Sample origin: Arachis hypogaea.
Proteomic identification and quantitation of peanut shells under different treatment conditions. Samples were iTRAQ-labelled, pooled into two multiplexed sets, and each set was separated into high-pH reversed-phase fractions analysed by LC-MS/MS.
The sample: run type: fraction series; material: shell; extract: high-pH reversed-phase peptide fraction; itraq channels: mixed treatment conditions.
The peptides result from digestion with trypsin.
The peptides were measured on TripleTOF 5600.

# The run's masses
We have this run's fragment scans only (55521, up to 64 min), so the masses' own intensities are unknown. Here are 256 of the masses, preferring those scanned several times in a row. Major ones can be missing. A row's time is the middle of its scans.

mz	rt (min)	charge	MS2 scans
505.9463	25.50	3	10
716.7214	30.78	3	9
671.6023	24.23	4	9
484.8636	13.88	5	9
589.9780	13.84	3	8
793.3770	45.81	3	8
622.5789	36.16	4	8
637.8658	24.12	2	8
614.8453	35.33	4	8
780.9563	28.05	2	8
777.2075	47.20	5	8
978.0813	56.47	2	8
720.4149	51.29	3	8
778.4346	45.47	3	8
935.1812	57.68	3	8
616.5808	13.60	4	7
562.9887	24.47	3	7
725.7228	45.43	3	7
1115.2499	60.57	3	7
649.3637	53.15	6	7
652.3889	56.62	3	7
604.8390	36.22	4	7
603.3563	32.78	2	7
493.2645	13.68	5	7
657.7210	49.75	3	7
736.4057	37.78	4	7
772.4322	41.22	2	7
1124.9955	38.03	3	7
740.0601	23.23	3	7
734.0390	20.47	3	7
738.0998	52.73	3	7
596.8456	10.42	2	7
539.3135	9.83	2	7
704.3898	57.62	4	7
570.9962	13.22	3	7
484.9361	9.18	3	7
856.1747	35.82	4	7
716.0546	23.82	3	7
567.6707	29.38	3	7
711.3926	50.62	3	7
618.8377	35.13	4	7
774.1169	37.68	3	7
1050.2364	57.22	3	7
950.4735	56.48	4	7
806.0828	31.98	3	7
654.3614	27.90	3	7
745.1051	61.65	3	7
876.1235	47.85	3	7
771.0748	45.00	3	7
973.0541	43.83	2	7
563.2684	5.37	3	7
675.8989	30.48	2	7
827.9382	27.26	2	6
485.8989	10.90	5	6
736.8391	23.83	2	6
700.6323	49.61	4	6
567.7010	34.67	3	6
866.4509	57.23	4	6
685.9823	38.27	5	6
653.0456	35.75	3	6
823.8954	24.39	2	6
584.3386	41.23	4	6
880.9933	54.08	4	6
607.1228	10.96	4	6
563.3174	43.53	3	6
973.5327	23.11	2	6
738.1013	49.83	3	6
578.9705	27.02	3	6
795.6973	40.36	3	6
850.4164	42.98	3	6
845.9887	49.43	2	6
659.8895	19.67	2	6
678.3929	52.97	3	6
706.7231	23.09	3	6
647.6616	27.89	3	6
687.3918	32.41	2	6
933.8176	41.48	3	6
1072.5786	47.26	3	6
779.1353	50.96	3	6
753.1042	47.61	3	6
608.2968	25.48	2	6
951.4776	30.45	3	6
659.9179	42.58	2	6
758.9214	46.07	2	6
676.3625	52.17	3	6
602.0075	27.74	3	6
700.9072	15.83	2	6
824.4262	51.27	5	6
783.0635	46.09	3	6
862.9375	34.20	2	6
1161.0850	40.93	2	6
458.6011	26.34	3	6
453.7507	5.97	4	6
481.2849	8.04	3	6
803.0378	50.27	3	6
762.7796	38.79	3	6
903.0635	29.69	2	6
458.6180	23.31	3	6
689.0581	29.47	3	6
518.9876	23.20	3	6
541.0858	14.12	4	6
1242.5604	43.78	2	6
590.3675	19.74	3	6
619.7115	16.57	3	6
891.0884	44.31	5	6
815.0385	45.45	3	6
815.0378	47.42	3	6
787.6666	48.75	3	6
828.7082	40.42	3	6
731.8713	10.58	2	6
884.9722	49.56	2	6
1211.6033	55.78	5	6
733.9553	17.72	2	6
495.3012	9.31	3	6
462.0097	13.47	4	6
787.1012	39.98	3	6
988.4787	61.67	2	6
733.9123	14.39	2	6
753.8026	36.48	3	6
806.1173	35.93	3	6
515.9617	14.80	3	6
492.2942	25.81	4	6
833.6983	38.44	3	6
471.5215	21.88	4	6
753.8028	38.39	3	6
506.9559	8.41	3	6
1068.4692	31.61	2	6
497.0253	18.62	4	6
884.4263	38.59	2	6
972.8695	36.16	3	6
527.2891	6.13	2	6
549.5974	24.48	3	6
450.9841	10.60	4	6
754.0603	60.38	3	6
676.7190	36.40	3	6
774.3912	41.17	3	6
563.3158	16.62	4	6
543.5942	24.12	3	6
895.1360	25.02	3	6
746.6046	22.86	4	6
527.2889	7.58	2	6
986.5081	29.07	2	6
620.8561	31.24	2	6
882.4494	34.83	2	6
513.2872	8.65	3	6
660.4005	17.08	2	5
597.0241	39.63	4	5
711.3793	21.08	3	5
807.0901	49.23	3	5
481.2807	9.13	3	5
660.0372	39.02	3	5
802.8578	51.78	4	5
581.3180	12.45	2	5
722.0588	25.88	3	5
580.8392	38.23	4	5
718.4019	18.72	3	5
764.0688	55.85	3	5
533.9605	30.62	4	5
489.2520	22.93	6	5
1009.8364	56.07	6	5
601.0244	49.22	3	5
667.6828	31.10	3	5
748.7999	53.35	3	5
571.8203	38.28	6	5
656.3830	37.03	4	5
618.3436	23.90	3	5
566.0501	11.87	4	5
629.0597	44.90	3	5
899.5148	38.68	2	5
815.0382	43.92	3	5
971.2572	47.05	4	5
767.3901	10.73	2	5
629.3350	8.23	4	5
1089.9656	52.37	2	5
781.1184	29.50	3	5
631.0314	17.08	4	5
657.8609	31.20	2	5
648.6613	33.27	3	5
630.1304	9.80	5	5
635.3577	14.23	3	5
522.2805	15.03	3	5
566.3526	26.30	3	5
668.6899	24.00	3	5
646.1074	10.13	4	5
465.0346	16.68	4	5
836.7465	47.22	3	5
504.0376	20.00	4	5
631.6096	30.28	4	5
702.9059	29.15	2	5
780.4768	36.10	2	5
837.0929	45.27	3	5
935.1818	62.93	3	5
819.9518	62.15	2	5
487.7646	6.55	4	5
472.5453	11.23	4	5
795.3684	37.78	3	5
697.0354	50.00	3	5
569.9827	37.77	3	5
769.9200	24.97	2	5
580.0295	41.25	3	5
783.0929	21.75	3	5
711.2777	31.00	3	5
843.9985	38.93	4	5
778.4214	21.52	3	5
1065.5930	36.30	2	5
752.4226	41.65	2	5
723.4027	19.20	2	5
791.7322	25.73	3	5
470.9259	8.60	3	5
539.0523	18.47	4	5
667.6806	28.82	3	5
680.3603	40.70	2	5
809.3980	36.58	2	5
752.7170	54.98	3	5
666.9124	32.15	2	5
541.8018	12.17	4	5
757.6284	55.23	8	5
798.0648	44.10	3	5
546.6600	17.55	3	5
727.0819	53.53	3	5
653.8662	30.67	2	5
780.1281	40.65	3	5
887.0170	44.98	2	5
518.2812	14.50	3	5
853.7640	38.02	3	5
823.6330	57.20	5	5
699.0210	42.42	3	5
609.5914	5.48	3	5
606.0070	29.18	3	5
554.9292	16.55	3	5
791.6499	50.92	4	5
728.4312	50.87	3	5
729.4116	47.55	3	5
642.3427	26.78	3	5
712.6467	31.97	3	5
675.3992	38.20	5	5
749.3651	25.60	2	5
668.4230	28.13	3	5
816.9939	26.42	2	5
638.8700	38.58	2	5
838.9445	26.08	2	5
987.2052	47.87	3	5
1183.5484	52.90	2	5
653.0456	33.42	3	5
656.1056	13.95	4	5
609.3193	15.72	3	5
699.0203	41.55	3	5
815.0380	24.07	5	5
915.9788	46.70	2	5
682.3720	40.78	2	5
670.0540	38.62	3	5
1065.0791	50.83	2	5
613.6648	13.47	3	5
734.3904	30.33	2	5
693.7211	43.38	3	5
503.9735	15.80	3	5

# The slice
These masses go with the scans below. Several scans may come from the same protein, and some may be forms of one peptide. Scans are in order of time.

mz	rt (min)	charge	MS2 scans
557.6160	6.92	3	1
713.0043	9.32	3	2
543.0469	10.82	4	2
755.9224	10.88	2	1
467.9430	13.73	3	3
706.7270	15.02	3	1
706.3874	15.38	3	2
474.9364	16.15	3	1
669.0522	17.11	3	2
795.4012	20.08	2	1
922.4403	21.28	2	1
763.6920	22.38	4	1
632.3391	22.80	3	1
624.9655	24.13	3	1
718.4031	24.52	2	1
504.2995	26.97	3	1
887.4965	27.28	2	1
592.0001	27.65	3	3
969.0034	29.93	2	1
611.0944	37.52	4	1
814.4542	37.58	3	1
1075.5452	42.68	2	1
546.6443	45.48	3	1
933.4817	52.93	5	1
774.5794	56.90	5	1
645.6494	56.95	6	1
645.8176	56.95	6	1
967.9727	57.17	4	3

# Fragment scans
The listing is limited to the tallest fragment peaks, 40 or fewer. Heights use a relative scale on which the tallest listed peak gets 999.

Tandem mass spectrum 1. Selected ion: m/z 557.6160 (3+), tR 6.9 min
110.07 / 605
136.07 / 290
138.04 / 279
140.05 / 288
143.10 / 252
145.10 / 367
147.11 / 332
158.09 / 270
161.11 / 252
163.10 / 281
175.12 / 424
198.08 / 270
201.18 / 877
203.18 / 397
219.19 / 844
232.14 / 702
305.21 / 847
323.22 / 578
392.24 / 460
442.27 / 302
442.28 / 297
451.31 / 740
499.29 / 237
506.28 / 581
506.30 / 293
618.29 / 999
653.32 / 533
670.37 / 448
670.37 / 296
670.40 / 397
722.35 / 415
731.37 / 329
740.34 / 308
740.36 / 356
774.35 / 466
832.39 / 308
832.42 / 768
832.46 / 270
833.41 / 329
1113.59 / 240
Ion assignments: 232.14 -> y2 +GR | 618.29 -> y6 | 731.37 -> y7 +L | 832.42 -> y8 +T | 392.24 -> b1 +[iTRAQ8plex]-S | 653.32 -> b4 +GGM[Oxidation] | 740.36 -> b5 +S | 158.09 -> y1-NH3 | 722.35 -> b5-H2O
Top hit: [iTRAQ8plex]-SGGM[Oxidation]SVTLSSPDGR
Probability correct: 0.99

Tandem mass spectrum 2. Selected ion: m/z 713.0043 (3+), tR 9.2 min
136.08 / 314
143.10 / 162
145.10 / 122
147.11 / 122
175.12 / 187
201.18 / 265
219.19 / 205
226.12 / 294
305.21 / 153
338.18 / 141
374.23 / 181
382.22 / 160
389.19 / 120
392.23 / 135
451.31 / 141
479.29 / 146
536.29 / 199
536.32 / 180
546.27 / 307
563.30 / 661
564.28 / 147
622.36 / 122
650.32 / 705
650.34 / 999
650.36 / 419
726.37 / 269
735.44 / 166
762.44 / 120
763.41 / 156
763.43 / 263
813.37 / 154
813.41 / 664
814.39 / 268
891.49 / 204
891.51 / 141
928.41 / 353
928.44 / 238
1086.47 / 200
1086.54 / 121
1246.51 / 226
Ion assignments: 175.12 -> y1 +R | 338.18 -> y2 +Y | 563.30 -> y4 +PQ | 726.37 -> y5 +Y | 928.41 -> y7 +N[Deamidated]S | 1086.47 -> y9 +GT | 1246.51 -> y10 +C[Carbamidomethyl] | 479.29 -> b2 +[iTRAQ8plex]-SS | 536.29 -> b3 +G | 650.34 -> b4 +N | 763.43 -> b5 +L | 891.49 -> b6 +Q | 546.27 -> y4-NH3 | 226.12 -> internal PQ | 136.08 -> immonium Y
Top hit: [iTRAQ8plex]-SSGNLQC[Carbamidomethyl]GTN[Deamidated]SYPQYR
Probability correct: 0.60
Alternatives: [iTRAQ8plex]-SSGNLQC[Carbamidomethyl]GTNSYPQ[Deamidated]YR, 0.05
Localization is not certain.

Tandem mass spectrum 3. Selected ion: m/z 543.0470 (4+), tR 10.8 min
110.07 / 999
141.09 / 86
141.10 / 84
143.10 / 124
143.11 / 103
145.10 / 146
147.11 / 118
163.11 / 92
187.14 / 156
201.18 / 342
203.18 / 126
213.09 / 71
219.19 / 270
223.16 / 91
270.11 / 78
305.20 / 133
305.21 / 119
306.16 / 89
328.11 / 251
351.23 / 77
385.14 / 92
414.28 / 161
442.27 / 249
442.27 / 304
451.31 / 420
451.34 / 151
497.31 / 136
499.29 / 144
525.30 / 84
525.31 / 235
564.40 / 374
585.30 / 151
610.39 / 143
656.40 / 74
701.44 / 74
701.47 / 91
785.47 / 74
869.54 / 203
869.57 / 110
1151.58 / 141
Ion assignments: 451.31 -> y1 +K[iTRAQ8plex] | 564.40 -> y2 +I | 701.47 -> y3 +H | 351.23 -> y3²⁺ | 869.54 -> y5 +PA | 442.27 -> b1 +[iTRAQ8plex]-H | 656.40 -> b3 +TI | 585.30 -> b8²⁺ | 525.31 -> b2-H2O | 1151.58 -> b8-H2O | 414.28 -> a1 | 213.09 -> internal PD | 270.11 -> internal GPD | 306.16 -> internal PAH | 328.11 -> internal PDD | 110.07 -> immonium H
Top hit: [iTRAQ8plex]-HTIEGPDDMPAHIK[iTRAQ8plex]
Probability correct: 0.50
Alternatives: [iTRAQ8plex]-HTLEGPDDMPAHIK[iTRAQ8plex], 0.50
The I/L forms fit the peaks equally well.

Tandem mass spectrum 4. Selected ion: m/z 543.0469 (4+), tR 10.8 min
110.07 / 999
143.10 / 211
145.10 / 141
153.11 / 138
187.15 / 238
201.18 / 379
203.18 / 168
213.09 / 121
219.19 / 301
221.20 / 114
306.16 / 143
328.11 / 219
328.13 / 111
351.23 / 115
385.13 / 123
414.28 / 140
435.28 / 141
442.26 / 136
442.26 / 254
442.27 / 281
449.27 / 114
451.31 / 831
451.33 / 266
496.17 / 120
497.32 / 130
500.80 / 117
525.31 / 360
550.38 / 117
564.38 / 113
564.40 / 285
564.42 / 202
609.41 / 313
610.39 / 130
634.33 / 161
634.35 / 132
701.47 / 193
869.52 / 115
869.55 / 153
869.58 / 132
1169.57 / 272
Ion assignments: 451.31 -> y1 +K[iTRAQ8plex] | 564.40 -> y2 +I | 701.47 -> y3 +H | 351.23 -> y3²⁺ | 869.55 -> y5 +PA | 435.28 -> y5²⁺ | 500.80 -> y6²⁺ +M | 442.27 -> b1 +[iTRAQ8plex]-H | 1169.57 -> b8 | 525.31 -> b2-H2O | 414.28 -> a1 | 213.09 -> internal PD | 328.11 -> internal PDD | 385.13 -> internal GPDD | 110.07 -> immonium H
Top hit: [iTRAQ8plex]-HTIEGPDDMPAHIK[iTRAQ8plex]
Probability correct: 0.45
Alternatives: [iTRAQ8plex]-HTLEGPDDMPAHIK[iTRAQ8plex], 0.45
The I/L forms fit the peaks equally well.

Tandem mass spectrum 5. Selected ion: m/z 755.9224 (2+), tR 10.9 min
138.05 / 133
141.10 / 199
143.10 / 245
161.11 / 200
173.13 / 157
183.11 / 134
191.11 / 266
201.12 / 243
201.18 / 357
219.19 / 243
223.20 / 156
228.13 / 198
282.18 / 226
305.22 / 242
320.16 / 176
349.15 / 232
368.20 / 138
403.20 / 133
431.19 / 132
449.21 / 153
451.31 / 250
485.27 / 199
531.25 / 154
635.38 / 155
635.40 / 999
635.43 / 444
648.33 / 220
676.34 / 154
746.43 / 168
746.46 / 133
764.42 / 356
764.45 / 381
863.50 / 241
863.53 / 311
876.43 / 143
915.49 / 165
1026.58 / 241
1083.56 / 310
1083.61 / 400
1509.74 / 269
Ion assignments: 451.31 -> y1 +K[iTRAQ8plex] | 635.40 -> y3 +PS | 764.45 -> y4 +E | 863.53 -> y5 +V | 1026.58 -> y6 +Y | 1083.61 -> y7 +G | 201.12 -> b2 +VT | 485.27 -> b5 +VQG | 648.33 -> b6 +Y | 746.43 -> y4-H2O | 183.11 -> b2-H2O | 282.18 -> b3-H2O | 173.13 -> a2
Top hit: VTVQGYVEPSK[iTRAQ8plex]
Probability correct: 0.99

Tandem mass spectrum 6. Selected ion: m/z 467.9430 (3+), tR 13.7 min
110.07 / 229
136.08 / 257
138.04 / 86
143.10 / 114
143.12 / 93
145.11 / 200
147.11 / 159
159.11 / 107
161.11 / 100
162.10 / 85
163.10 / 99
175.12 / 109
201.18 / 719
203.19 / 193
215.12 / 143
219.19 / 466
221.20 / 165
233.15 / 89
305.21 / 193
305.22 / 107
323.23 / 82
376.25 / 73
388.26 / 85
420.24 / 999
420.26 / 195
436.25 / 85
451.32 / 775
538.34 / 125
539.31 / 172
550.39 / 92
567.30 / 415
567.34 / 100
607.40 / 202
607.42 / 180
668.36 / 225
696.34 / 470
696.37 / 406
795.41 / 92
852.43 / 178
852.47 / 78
Ion assignments: 451.32 -> y1 +K[iTRAQ8plex] | 550.39 -> y2 +V | 607.40 -> y3 +G | 420.24 -> b1 +[iTRAQ8plex]-D | 567.30 -> b2 +F | 696.34 -> b3 +E | 795.41 -> b4 +V | 852.43 -> b5 +G | 539.31 -> a2 | 668.36 -> a3 | 305.21 -> tag ion
Top hit: [iTRAQ8plex]-DFEVGVK[iTRAQ8plex]
Probability correct: 0.99

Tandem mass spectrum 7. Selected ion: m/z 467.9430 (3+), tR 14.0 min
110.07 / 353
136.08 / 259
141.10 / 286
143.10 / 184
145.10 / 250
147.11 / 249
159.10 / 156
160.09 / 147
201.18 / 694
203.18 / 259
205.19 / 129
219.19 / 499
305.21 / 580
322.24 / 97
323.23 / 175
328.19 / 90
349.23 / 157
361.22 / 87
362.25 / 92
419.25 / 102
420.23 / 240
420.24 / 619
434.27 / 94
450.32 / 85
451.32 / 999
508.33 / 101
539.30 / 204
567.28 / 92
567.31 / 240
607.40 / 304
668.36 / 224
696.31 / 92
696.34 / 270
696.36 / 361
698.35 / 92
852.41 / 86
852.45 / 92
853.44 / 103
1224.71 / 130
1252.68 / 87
The same precursor as scan 6 and at about the same time. The peaks in common include scan 6's b1, b2, b3, y1 and y3.
Ion assignments: 451.32 -> y1 +K[iTRAQ8plex] | 607.40 -> y3 +GV | 420.24 -> b1 +[iTRAQ8plex]-D | 567.31 -> b2 +F | 696.34 -> b3 +E | 852.45 -> b5 +VG | 539.30 -> a2 | 668.36 -> a3
Top hit: [iTRAQ8plex]-DFEVGVK[iTRAQ8plex]
Probability correct: 0.99

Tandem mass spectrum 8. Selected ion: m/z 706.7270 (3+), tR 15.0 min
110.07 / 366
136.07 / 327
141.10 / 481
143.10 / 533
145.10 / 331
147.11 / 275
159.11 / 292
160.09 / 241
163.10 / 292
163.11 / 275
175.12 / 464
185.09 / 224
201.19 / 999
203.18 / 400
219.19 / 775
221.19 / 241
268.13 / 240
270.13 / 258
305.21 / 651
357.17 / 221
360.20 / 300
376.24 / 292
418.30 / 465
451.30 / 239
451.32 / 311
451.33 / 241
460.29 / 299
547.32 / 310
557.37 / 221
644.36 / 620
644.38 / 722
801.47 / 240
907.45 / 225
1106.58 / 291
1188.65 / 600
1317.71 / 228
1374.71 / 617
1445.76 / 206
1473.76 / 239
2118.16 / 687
Ion assignments: 175.12 -> y1 +R | 460.29 -> y4 +TAI | 547.32 -> y5 +S | 644.38 -> y6 +P | 418.30 -> b1 +[iTRAQ8plex]-I | 1188.65 -> b7 | 1317.71 -> b8 +E | 1374.71 -> b9 +G | 557.37 -> b2-NH3 | 305.21 -> tag ion
Top hit: [iTRAQ8plex]-IRLEQEDEGVPSTAIR with an M+1 precursor
Probability correct: 0.99

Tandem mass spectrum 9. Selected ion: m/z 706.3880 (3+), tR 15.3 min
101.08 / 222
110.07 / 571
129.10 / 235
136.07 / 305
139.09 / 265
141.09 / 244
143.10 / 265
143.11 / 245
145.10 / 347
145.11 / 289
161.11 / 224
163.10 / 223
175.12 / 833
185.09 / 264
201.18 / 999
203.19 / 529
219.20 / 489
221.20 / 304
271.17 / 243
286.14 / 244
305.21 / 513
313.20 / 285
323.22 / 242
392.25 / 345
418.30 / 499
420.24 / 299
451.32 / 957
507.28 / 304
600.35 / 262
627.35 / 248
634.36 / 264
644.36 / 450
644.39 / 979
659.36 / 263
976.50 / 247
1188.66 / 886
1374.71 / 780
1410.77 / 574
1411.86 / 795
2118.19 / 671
Ion assignments: 175.12 -> y1 +R | 644.36 -> y6 | 418.30 -> b1 +[iTRAQ8plex]-I | 1188.66 -> b7 | 659.36 -> b8²⁺ +E | 1374.71 -> b9 +G | 271.17 -> y2-NH3 | 627.35 -> y6-NH3 | 286.14 -> internal EGV | 305.21 -> tag ion
Top hit: [iTRAQ8plex]-IRLEQEDEGVPSTAIR
Probability correct: 0.90

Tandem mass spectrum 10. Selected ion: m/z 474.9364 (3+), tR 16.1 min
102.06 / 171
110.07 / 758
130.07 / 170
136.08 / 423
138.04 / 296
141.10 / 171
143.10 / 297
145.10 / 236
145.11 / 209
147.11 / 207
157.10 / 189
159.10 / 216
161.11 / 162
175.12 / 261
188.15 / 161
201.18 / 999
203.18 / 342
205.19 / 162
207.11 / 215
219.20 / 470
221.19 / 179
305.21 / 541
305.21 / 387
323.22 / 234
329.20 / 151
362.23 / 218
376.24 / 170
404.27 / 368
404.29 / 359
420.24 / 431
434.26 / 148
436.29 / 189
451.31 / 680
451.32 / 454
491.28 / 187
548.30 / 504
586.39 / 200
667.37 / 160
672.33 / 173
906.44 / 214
Ion assignments: 175.12 -> y1 +R | 329.20 -> y3 +GP | 672.33 -> y6 +SQQ | 906.44 -> y8 +SF | 404.29 -> b1 +[iTRAQ8plex]-V | 586.39 -> b3-H2O
Top hit: [iTRAQ8plex]-VISFSQQGPR
Probability correct: 0.70

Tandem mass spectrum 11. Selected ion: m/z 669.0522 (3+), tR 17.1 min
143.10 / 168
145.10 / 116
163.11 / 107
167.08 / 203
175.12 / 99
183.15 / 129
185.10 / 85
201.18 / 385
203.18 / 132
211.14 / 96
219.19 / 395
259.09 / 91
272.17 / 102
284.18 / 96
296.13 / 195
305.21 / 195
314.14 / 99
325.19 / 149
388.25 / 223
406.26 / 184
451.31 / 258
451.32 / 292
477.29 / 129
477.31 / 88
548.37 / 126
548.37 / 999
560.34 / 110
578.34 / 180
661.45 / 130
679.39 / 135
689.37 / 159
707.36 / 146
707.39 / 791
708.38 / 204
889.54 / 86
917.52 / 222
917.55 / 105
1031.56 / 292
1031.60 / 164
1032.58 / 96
Ion assignments: 451.32 -> y1 +K[iTRAQ8plex] | 548.37 -> y2 +P | 661.45 -> y3 +L | 406.26 -> b1 +[iTRAQ8plex]-T | 477.29 -> b2 +A | 578.34 -> b3 +T | 707.39 -> b4 +E | 917.52 -> b6 +PL | 1031.56 -> b7 +N | 560.34 -> b3-H2O | 689.37 -> b4-H2O | 679.39 -> a4 | 183.15 -> internal PL-CO | 211.14 -> internal PL | 325.19 -> internal PLN
Top hit: [iTRAQ8plex]-TATEPLNPSELPK[iTRAQ8plex]
Probability correct: 0.99

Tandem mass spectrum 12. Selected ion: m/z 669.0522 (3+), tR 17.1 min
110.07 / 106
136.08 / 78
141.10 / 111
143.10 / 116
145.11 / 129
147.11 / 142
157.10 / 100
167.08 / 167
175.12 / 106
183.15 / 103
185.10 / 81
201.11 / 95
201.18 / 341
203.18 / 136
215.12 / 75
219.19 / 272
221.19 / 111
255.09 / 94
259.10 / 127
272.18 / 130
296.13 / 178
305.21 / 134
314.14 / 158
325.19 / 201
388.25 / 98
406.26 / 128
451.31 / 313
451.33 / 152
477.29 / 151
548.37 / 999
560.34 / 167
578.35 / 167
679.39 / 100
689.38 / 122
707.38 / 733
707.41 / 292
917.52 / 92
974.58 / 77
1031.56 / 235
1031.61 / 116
Same precursor as scan 11 and at about the same time. The peaks in common include scan 11's b1, b2, b3, b4, b6, b7 and y2.
Ion assignments: 451.31 -> y1 +K[iTRAQ8plex] | 548.37 -> y2 +P | 974.58 -> y6 | 406.26 -> b1 +[iTRAQ8plex]-T | 477.29 -> b2 +A | 578.35 -> b3 +T | 707.38 -> b4 +E | 917.52 -> b6 +PL | 1031.56 -> b7 +N | 560.34 -> b3-H2O | 689.38 -> b4-H2O | 679.39 -> a4 | 305.21 -> tag ion
Top hit: [iTRAQ8plex]-TATEPLNPSELPK[iTRAQ8plex]
Probability correct: 0.99

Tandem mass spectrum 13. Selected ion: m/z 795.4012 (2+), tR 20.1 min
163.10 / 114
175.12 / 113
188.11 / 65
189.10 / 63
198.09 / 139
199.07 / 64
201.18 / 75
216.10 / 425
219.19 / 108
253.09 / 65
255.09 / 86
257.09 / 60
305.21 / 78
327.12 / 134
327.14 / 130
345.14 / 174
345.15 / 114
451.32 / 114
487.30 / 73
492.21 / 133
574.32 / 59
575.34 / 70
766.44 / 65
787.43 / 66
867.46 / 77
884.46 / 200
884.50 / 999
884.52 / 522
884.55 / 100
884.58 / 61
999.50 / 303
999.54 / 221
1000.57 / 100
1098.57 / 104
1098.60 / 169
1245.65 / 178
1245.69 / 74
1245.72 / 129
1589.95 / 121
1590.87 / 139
Ion assignments: 175.12 -> y1 +R | 487.30 -> y4 +QLA | 574.32 -> y5 +S | 787.43 -> y7 +NV | 884.50 -> y8 +P | 999.50 -> y9 +D | 1098.60 -> y10 +V | 1245.65 -> y11 +F | 216.10 -> b2 +NT | 345.14 -> b3 +E | 492.21 -> b4 +F | 867.46 -> y8-NH3 | 198.09 -> b2-H2O | 199.07 -> b2-NH3 | 327.12 -> b3-H2O | 188.11 -> a2
Top hit: NTEFVDPNVSQLAR
Probability correct: 0.99

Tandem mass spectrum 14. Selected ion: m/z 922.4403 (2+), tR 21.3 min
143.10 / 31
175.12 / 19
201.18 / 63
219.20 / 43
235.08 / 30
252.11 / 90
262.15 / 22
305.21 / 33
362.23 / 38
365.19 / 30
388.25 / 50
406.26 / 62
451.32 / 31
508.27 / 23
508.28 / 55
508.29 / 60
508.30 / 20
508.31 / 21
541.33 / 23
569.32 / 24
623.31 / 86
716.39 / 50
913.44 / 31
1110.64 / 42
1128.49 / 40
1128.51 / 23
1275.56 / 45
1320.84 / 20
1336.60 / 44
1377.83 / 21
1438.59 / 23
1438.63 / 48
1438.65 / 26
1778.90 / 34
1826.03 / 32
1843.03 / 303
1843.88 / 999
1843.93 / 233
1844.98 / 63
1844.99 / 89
Ion assignments: 175.12 -> y1 +R | 262.15 -> y2 +S | 508.28 -> y4 +FV | 623.31 -> y5 +D | 1128.49 -> y10 | 1275.56 -> y11 +F | 1438.63 -> y12 +Y | 406.26 -> b1 +[iTRAQ8plex]-T | 569.32 -> b2 +Y | 716.39 -> b3 +F | 1336.60 -> b9 | 541.33 -> a2 | 913.44 -> p-H2O²⁺ | 305.21 -> tag ion
Top hit: [iTRAQ8plex]-TYFSSSEDDFVSR
Probability correct: 0.99

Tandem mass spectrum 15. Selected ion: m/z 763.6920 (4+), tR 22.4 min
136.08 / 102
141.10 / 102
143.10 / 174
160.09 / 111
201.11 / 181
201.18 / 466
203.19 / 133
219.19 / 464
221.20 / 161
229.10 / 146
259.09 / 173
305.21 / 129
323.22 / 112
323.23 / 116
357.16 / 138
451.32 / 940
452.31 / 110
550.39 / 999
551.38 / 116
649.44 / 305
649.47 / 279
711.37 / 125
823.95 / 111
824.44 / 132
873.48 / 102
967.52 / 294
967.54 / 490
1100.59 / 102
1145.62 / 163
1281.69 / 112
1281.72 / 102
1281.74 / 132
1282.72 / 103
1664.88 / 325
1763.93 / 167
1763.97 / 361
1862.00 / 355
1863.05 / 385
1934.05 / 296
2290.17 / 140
Ion assignments: none made
Top hit: no confident match

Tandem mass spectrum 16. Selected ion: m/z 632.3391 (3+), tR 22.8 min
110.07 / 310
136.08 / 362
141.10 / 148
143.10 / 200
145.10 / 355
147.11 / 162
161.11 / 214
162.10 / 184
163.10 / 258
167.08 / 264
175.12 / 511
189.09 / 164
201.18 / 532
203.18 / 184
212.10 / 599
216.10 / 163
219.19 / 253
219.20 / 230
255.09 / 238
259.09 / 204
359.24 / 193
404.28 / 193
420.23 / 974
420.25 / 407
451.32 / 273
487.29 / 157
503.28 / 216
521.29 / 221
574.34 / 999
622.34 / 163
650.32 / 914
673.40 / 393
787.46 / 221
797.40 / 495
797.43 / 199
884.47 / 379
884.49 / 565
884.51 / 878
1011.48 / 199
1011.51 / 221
Compared with scan 13, the neutral mass is about 305.21 Da heavier. The peaks in common include scan 13's y1, y4, y5 and y8.
Ion assignments: 175.12 -> y1 +R | 359.24 -> y3 +LA | 487.29 -> y4 +Q | 574.34 -> y5 +S | 673.40 -> y6 +V | 787.46 -> y7 +N | 884.49 -> y8 +P | 420.23 -> b1 +[iTRAQ8plex]-N[Deamidated] | 521.29 -> b2 +T | 650.32 -> b3 +E | 797.40 -> b4 +F | 1011.48 -> b6 +VD | 503.28 -> b2-H2O | 622.34 -> a3 | 212.10 -> internal PN
Top hit: [iTRAQ8plex]-N[Deamidated]TEFVDPNVSQLAR
Probability correct: 0.99

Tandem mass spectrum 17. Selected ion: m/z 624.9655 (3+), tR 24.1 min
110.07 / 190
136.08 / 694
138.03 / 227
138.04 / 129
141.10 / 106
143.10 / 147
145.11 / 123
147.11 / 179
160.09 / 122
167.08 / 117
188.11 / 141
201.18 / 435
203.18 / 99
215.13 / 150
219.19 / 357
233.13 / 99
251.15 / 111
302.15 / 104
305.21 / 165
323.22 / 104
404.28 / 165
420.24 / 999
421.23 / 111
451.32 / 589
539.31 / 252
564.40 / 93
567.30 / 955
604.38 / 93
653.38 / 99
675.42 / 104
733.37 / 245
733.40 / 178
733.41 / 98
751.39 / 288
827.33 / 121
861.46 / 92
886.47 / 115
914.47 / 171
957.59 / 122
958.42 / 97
Ion assignments: none made
Top hit: unknown

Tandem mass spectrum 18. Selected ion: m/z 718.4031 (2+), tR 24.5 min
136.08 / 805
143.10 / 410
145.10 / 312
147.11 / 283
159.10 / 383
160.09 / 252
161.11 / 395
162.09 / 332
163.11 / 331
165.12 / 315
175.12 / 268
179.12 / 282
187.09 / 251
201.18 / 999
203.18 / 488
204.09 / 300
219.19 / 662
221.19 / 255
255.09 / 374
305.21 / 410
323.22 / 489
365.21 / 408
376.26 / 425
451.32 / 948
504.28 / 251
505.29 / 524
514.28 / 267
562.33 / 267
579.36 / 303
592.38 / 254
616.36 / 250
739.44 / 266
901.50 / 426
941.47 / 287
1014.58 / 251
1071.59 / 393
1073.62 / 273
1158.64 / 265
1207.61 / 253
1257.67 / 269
Ion assignments: none made
Top hit: unknown

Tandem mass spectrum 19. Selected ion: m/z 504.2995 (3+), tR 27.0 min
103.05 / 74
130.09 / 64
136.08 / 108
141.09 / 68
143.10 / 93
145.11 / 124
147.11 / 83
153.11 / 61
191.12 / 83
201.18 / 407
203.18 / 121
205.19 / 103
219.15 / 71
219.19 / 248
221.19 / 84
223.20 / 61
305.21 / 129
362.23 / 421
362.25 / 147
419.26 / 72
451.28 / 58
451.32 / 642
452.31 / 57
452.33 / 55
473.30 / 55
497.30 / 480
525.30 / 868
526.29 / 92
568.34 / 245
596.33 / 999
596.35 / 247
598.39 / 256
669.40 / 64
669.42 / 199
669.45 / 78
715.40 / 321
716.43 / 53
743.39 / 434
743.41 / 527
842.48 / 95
Ion assignments: 451.32 -> y1 +K[iTRAQ8plex] | 598.39 -> y2 +F | 669.42 -> y3 +A | 362.23 -> b1 +[iTRAQ8plex]-G | 525.30 -> b2 +Y | 596.33 -> b3 +A | 743.39 -> b4 +F | 842.48 -> b5 +V | 497.30 -> a2 | 568.34 -> a3 | 715.40 -> a4 | 136.08 -> immonium Y | 305.21 -> tag ion
Top hit: [iTRAQ8plex]-GYAFVAFK[iTRAQ8plex]
Probability correct: 0.99

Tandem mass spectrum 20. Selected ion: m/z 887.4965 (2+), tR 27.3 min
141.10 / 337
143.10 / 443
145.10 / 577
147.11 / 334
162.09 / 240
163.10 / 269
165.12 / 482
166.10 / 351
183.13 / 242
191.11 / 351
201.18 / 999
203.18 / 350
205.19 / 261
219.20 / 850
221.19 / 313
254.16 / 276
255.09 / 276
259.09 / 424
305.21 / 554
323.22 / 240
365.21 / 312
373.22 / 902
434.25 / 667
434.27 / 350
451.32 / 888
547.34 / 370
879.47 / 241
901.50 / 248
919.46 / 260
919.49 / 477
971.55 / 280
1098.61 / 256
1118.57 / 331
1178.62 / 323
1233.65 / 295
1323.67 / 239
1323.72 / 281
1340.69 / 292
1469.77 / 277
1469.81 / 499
Ion assignments: 451.32 -> y1 +K[iTRAQ8plex] | 1098.61 -> y7 | 434.25 -> b1 +[iTRAQ8plex]-E | 547.34 -> b2 +I | 919.46 -> b5 +EQD | 1323.67 -> b9 | 1323.72 -> y9-NH3 | 305.21 -> tag ion
Top hit: [iTRAQ8plex]-EIEQDLSGFK[iTRAQ8plex]
Probability correct: 0.99

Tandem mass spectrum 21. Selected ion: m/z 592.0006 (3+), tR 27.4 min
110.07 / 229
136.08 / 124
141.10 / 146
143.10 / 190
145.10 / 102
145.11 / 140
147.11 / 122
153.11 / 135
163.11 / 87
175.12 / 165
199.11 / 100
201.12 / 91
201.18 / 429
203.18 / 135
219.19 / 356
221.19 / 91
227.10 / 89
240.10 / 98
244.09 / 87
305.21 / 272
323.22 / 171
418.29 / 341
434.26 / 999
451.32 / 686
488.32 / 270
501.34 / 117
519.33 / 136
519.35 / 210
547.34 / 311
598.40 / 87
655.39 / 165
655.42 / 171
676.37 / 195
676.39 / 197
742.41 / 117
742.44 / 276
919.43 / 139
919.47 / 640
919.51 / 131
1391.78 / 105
Same neutral mass as scan 20, at another charge and at about the same time. Recurring here: that scan's b1, b2, b5 and y1.
Ion assignments: 451.32 -> y1 +K[iTRAQ8plex] | 598.40 -> y2 +F | 655.42 -> y3 +G | 742.44 -> y4 +S | 434.26 -> b1 +[iTRAQ8plex]-E | 547.34 -> b2 +I | 676.39 -> b3 +E | 919.47 -> b5 +QD | 519.35 -> a2 | 201.12 -> internal LS | 244.09 -> internal QD
Top hit: [iTRAQ8plex]-EIEQDLSGFK[iTRAQ8plex]
Probability correct: 0.99

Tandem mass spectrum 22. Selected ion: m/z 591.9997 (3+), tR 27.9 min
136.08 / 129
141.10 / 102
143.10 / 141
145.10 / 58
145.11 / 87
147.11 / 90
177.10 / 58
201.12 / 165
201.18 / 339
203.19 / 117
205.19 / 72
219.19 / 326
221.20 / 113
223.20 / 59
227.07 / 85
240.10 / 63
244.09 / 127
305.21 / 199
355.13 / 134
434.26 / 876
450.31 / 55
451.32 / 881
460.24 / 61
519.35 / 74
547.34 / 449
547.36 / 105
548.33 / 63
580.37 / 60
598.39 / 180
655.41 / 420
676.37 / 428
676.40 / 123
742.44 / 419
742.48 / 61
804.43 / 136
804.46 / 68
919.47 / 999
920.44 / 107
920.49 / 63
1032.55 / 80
Same neutral mass as scan 20, in a different charge state. Recurring here: that scan's b1, b2, b5 and y1.
Ion assignments: 451.32 -> y1 +K[iTRAQ8plex] | 598.39 -> y2 +F | 655.41 -> y3 +G | 742.44 -> y4 +S | 434.26 -> b1 +[iTRAQ8plex]-E | 547.34 -> b2 +I | 676.37 -> b3 +E | 804.43 -> b4 +Q | 919.47 -> b5 +D | 1032.55 -> b6 +L | 580.37 -> y2-H2O | 519.35 -> a2 | 201.12 -> internal LS | 244.09 -> internal QD | 305.21 -> tag ion
Top hit: [iTRAQ8plex]-EIEQDLSGFK[iTRAQ8plex]
Probability correct: 0.99

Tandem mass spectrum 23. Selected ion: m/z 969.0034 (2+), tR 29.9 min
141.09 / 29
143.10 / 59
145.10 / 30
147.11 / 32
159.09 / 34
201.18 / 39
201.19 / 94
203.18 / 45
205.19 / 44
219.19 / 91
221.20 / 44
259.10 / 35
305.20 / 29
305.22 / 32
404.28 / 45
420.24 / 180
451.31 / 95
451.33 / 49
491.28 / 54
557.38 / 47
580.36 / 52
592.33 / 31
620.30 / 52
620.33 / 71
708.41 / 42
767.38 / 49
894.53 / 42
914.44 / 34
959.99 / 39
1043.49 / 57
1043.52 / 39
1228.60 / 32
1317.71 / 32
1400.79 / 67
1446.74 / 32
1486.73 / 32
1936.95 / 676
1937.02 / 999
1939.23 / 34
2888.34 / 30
Ion assignments: 580.36 -> y2 +EK[iTRAQ8plex] | 708.41 -> y3 +Q | 1446.74 -> y8 | 420.24 -> b1 +[iTRAQ8plex]-D | 491.28 -> b2 +A | 620.33 -> b3 +E | 767.38 -> b4 +F | 1043.49 -> b6 +FE | 592.33 -> a3 | 959.99 -> p-H2O²⁺ | 159.09 -> immonium W
Top hit: [iTRAQ8plex]-DAEFFEWQEK[iTRAQ8plex]
Probability correct: 0.99

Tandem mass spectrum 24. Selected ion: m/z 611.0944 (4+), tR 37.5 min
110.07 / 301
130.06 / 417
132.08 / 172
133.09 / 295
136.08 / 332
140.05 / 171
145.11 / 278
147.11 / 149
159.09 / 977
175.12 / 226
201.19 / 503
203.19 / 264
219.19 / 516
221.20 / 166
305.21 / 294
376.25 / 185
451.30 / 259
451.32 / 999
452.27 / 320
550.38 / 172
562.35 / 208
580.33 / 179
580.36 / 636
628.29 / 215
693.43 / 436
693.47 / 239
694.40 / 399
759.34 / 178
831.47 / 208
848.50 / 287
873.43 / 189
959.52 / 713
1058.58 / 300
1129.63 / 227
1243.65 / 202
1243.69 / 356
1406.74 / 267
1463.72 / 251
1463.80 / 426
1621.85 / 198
Ion assignments: 451.32 -> y1 +K[iTRAQ8plex] | 580.36 -> y2 +E | 693.43 -> y3 +I | 452.27 -> b1 +[iTRAQ8plex]-F | 694.40 -> b3 +LE | 831.47 -> b4 +H | 959.52 -> b5 +Q | 1058.58 -> b6 +V | 1129.63 -> b7 +A | 1243.69 -> b8 +N | 1406.74 -> b9 +Y | 562.35 -> y2-H2O | 110.07 -> immonium H | 136.08 -> immonium Y | 159.09 -> immonium W | 305.21 -> tag ion
Top hit: [iTRAQ8plex]-FLEHQVANYGWVIEK[iTRAQ8plex]
Probability correct: 0.99

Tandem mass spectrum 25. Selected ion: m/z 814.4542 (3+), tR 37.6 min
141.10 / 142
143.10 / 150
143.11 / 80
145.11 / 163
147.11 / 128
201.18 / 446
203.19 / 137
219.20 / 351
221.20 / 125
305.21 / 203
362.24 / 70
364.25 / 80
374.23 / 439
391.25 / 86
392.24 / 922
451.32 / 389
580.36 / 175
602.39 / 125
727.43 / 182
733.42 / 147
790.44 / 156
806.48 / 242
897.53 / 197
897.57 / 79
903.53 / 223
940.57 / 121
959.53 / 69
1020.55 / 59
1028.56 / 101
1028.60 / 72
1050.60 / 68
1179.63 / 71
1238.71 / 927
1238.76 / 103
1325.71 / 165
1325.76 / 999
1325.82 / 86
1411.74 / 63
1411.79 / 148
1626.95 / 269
Same neutral mass as scan 24, at another charge and at about the same time. Recurring here: that scan's b5, y1 and y2.
Ion assignments: 451.32 -> y1 +K[iTRAQ8plex] | 580.36 -> y2 +E | 959.53 -> b5 | 305.21 -> tag ion
Top hit: [iTRAQ8plex]-FLEHQVANYGWVIEK[iTRAQ8plex]
Probability correct: 0.60

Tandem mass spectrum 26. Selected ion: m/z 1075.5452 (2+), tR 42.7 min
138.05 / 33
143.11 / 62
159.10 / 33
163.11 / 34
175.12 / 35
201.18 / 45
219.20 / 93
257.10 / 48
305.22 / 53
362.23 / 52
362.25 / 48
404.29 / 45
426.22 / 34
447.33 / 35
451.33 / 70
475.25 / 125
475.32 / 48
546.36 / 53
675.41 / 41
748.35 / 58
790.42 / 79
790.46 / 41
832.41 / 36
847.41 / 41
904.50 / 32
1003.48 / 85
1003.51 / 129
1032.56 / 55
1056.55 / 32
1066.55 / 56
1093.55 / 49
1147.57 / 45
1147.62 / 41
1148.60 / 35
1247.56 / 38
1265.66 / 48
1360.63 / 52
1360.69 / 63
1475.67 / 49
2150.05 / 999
Ion assignments: 175.12 -> y1 +R | 475.25 -> y3 +WN | 748.35 -> y6 +SAD | 847.41 -> y7 +V | 1003.51 -> y9 +GV | 1247.56 -> y11 +EN[Deamidated] | 1360.63 -> y12 +I | 1475.67 -> y13 +D | 362.23 -> b1 +[iTRAQ8plex]-G | 475.32 -> b2 +L | 546.36 -> b3 +A | 675.41 -> b4 +E | 790.42 -> b5 +D | 1032.56 -> b7 +IE | 1147.57 -> b8 +N[Deamidated] | 447.33 -> a2 | 1066.55 -> p-H2O²⁺ | 2150.05 -> p
Top hit: [iTRAQ8plex]-GLAEDIEN[Deamidated]GVVSADWNR
Probability correct: 0.99

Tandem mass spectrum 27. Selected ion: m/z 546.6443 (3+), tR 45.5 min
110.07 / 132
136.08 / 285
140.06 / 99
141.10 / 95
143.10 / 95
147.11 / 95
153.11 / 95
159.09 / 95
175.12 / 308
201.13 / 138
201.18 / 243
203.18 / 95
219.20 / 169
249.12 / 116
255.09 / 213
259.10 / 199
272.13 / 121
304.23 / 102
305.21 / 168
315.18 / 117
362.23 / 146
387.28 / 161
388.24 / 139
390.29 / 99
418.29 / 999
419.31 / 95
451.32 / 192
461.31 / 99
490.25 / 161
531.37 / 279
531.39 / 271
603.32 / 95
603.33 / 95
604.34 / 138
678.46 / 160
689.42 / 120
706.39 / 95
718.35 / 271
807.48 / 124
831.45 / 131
Ion assignments: 175.12 -> y1 +R | 603.32 -> y5 | 718.35 -> y6 +D | 418.29 -> b1 +[iTRAQ8plex]-L | 531.37 -> b2 +L | 678.46 -> b3 +F | 807.48 -> b4 +E | 272.13 -> y2-NH3 | 390.29 -> a1 | 305.21 -> tag ion
Top hit: [iTRAQ8plex]-LLFELDLSNNR
Probability correct: 0.50
Alternatives: [iTRAQ8plex]-ILFELDLSNNR, 0.50
The I/L forms fit the peaks equally well.

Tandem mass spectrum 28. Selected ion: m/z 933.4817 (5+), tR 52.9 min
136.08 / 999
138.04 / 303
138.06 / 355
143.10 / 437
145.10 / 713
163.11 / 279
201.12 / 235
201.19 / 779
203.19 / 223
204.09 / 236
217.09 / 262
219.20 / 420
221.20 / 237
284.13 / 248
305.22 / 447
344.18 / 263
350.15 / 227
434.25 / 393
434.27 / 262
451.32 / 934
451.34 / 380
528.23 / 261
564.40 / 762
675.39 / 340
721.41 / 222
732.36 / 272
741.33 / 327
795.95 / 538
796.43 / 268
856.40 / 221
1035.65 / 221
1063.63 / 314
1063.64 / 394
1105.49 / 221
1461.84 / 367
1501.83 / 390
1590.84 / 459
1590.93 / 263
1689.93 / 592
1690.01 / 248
Ion assignments: 451.32 -> y1 +K[iTRAQ8plex] | 564.40 -> y2 +I | 675.39 -> y9²⁺ | 1063.64 -> b3 +[iTRAQ8plex]-K[iTRAQ8plex]YY | 1461.84 -> b7 | 1590.84 -> b8 +E | 795.95 -> b8²⁺ | 1689.93 -> b9 +V | 1035.65 -> a3 | 344.18 -> internal ETL | 528.23 -> internal PTAEE | 136.08 -> immonium Y
Top hit: [iTRAQ8plex]-K[iTRAQ8plex]YYPTAEEVYGEDVETLVMDEDEQSLEQSIIK[iTRAQ8plex]
Probability correct: 0.60

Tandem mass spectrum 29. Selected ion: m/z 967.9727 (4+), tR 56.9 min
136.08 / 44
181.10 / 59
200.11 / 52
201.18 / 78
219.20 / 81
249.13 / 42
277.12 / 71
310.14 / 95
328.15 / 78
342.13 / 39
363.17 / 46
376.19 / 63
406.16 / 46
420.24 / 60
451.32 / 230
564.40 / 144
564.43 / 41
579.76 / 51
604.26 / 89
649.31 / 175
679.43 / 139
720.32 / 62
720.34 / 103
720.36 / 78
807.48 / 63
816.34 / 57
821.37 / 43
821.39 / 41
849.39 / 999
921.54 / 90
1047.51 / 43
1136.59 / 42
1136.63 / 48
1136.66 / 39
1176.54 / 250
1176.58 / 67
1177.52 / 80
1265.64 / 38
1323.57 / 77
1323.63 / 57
Ion assignments: 451.32 -> y1 +K[iTRAQ8plex] | 564.40 -> y2 +L | 679.43 -> y3 +D | 807.48 -> y4 +Q | 921.54 -> y5 +N | 1136.63 -> y7 +NT | 1265.64 -> y8 +E | 420.24 -> b1 +[iTRAQ8plex]-D | 649.31 -> b3 +ND | 720.34 -> b4 +A | 849.39 -> b5 +E | 1047.51 -> b7 +PT | 1176.54 -> b8 +E | 821.39 -> a5 | 249.13 -> internal EF-CO | 277.12 -> internal EF | 310.14 -> internal EPT-H2O | 328.15 -> internal EPT | 363.17 -> internal AQY | 376.19 -> internal LFD | 406.16 -> internal EFE | 136.08 -> immonium Y
Top hit: [iTRAQ8plex]-DNDAEPTEFEETAAQYLFDLENTNQDLK[iTRAQ8plex]
Probability correct: 0.90

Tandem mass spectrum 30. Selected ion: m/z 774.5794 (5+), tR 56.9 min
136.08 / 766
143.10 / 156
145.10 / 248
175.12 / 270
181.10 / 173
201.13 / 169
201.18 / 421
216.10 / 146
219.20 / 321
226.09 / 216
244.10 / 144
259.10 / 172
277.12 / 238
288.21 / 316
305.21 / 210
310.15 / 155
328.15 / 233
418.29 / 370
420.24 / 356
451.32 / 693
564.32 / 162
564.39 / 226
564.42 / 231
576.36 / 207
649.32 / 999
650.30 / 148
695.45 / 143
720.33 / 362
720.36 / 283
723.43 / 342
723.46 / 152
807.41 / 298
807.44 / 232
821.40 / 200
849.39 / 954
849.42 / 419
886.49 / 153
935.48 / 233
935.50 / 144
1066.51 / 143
The same neutral mass as scan 29, at another charge and at about the same time. Recurring here: that scan's b1, b3, b4, b5, y1 and y2.
Ion assignments: 451.32 -> y1 +K[iTRAQ8plex] | 564.39 -> y2 +L | 420.24 -> b1 +[iTRAQ8plex]-D | 649.32 -> b3 +ND | 720.33 -> b4 +A | 849.39 -> b5 +E | 136.08 -> immonium Y
Top hit: [iTRAQ8plex]-DNDAEPTEFEETAAQYLFDLENTNQDLK[iTRAQ8plex]
Probability correct: 0.60
Another precursor seems to contribute: [iTRAQ8plex]-LTGFYENEMQGWFEIR (3+), giving 576.36 -> b3 | 723.43 -> b4 | 807.41 -> y6 | 935.48 -> y7 | 1066.51 -> y8

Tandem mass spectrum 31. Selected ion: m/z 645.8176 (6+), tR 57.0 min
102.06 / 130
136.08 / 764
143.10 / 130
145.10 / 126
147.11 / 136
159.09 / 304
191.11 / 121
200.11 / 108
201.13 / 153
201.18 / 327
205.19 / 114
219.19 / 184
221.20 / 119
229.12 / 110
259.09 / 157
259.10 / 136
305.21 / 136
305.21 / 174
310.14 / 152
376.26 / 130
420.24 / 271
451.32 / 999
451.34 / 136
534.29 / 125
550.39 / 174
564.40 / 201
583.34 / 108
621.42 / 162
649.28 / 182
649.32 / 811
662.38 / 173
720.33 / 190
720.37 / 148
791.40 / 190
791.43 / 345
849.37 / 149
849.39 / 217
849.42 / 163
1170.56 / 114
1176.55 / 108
Ion assignments: 451.32 -> y1 +K[iTRAQ8plex] | 564.40 -> y2 +L | 420.24 -> b1 +[iTRAQ8plex]-D | 534.29 -> b2 +N | 649.32 -> b3 +D | 849.39 -> b5 +AE | 1176.55 -> b8 +PTE | 229.12 -> internal DL | 136.08 -> immonium Y | 305.21 -> tag ion
Top hit: [iTRAQ8plex]-DNDAEPTEFEETAAQYLFDLENTNQDLK[iTRAQ8plex] with an M+1 precursor
Probability correct: 0.75
Alternatives: [iTRAQ8plex]-DNDAEPTEFEETAAQYLFDLEN[Deamidated]TNQDLK[iTRAQ8plex], 0.05
Deamidation and a 13C precursor both add about 1 Da.

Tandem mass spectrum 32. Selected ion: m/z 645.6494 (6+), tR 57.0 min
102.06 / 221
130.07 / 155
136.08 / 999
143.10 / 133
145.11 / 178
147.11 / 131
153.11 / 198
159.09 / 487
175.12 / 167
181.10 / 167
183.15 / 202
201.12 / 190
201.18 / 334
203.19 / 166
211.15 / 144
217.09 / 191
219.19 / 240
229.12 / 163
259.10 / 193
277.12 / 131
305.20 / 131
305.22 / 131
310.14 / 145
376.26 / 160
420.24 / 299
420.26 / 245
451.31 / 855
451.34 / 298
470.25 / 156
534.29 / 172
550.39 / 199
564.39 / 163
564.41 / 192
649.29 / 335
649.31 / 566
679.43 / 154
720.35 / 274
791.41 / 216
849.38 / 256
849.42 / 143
The same neutral mass as scan 29, at another charge and at about the same time. Recurring here: that scan's b1, b3, b4, b5, y1, y2 and y3.
Ion assignments: 451.31 -> y1 +K[iTRAQ8plex] | 564.39 -> y2 +L | 679.43 -> y3 +D | 420.24 -> b1 +[iTRAQ8plex]-D | 649.31 -> b3 +ND | 720.35 -> b4 +A | 849.38 -> b5 +E | 136.08 -> immonium Y
Top hit: [iTRAQ8plex]-DNDAEPTEFEETAAQYLFDLENTNQDLK[iTRAQ8plex]
Probability correct: 0.90

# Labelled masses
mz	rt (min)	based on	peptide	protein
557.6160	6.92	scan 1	[iTRAQ8plex]-SGGM[Oxidation]SVTLSSPDGR	AT-hook motif nuclear-localized protein (A0A445DE07)
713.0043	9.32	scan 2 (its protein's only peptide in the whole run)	[iTRAQ8plex]-SSGNLQC[Carbamidomethyl]GTN[Deamidated]SYPQYR (uncertain)	Kiwellin (A0A445BW84), if the peptide is right (rests on one peptide)
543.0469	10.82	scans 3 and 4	[iTRAQ8plex]-HTIEGPDDMPAHIK[iTRAQ8plex] (I or L uncertain)	Secondary thiamine-phosphate synthase enzyme (A0A445DHT8)
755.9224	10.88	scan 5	VTVQGYVEPSK[iTRAQ8plex]	HMA domain-containing protein (A0A445E352)
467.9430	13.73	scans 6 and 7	[iTRAQ8plex]-DFEVGVK[iTRAQ8plex]	SNU114 homolog (A0A445EN56)
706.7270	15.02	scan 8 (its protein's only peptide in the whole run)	[iTRAQ8plex]-IRLEQEDEGVPSTAIR with an M+1 precursor	Mitogen-activated protein kinase (A0A445DMH8) (rests on one peptide)
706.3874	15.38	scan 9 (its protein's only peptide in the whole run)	[iTRAQ8plex]-IRLEQEDEGVPSTAIR	Mitogen-activated protein kinase (A0A445DMH8) (rests on one peptide)
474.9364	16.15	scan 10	[iTRAQ8plex]-VISFSQQGPR (uncertain)	AT-hook motif nuclear-localized protein (A0A445DE07), if the peptide is right
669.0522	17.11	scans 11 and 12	[iTRAQ8plex]-TATEPLNPSELPK[iTRAQ8plex]	SNU114 homolog (A0A445EN56)
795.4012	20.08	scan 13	NTEFVDPNVSQLAR	HMA domain-containing protein (A0A445E352)
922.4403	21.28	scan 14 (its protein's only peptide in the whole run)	[iTRAQ8plex]-TYFSSSEDDFVSR	SBP-type domain-containing protein (A0A445ADH6) (rests on one peptide)
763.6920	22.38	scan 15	unknown	-
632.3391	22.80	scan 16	[iTRAQ8plex]-N[Deamidated]TEFVDPNVSQLAR	HMA domain-containing protein (A0A445E352)
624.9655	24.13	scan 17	unknown	-
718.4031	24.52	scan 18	unknown	-
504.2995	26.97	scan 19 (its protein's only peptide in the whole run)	[iTRAQ8plex]-GYAFVAFK[iTRAQ8plex]	RRM domain-containing protein (A0A445ACN7) (rests on one peptide)
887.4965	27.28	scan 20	[iTRAQ8plex]-EIEQDLSGFK[iTRAQ8plex]	Secondary thiamine-phosphate synthase enzyme (A0A445DHT8)
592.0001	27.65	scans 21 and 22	[iTRAQ8plex]-EIEQDLSGFK[iTRAQ8plex]	Secondary thiamine-phosphate synthase enzyme (A0A445DHT8)
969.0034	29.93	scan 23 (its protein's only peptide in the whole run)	[iTRAQ8plex]-DAEFFEWQEK[iTRAQ8plex]	3-dehydroquinate synthase, chloroplastic (A0A444WUN5) (rests on one peptide)
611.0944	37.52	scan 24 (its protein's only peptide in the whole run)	[iTRAQ8plex]-FLEHQVANYGWVIEK[iTRAQ8plex]	Eukaryotic translation initiation factor 3 subunit K (A0A445EPC0) (rests on one peptide)
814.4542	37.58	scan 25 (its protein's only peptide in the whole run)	[iTRAQ8plex]-FLEHQVANYGWVIEK[iTRAQ8plex] (uncertain)	Eukaryotic translation initiation factor 3 subunit K (A0A445EPC0), if the peptide is right (rests on one peptide)
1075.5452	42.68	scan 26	[iTRAQ8plex]-GLAEDIEN[Deamidated]GVVSADWNR	a variant or close relative of SNU114 homolog (A0A445EN56)
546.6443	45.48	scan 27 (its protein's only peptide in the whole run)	[iTRAQ8plex]-LLFELDLSNNR (I or L uncertain)	Cell wall hydroxyproline-rich glycoprotein (A0A445DXI7) (rests on one peptide)
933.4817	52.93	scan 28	[iTRAQ8plex]-K[iTRAQ8plex]YYPTAEEVYGEDVETLVMDEDEQSLEQSIIK[iTRAQ8plex] (uncertain)	SNU114 homolog (A0A445EN56), if the peptide is right
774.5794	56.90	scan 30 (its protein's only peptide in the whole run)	[iTRAQ8plex]-DNDAEPTEFEETAAQYLFDLENTNQDLK[iTRAQ8plex] (uncertain)	40S ribosomal protein S7 (A0A445DA11), if the peptide is right (rests on one peptide)
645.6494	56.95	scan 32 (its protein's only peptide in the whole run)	[iTRAQ8plex]-DNDAEPTEFEETAAQYLFDLENTNQDLK[iTRAQ8plex]	40S ribosomal protein S7 (A0A445DA11) (rests on one peptide)
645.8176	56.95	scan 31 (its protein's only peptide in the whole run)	[iTRAQ8plex]-DNDAEPTEFEETAAQYLFDLENTNQDLK[iTRAQ8plex] with an M+1 precursor (uncertain)	40S ribosomal protein S7 (A0A445DA11), if the peptide is right (rests on one peptide)
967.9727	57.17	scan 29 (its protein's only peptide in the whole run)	[iTRAQ8plex]-DNDAEPTEFEETAAQYLFDLENTNQDLK[iTRAQ8plex]	40S ribosomal protein S7 (A0A445DA11) (rests on one peptide)

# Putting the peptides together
- Scans 3, 4, 20, 21 and 22: 2 peptides of Secondary thiamine-phosphate synthase enzyme (Ahy_A04g020494, A0A445DHT8). These scans cover residues 71-80 and 127-140 of its 186 residues.
- Scans 5, 13 and 16: 2 peptides of HMA domain-containing protein (Ahy_A03g016412, A0A445E352). These scans cover residues 67-77 and 121-134 of its 605 residues.
- Scans 6, 7, 11, 12 and 26: 3 peptides of SNU114 homolog (Ahy_A01g001309, A0A445EN56) or of its close relatives. Scan 28 may belong here too.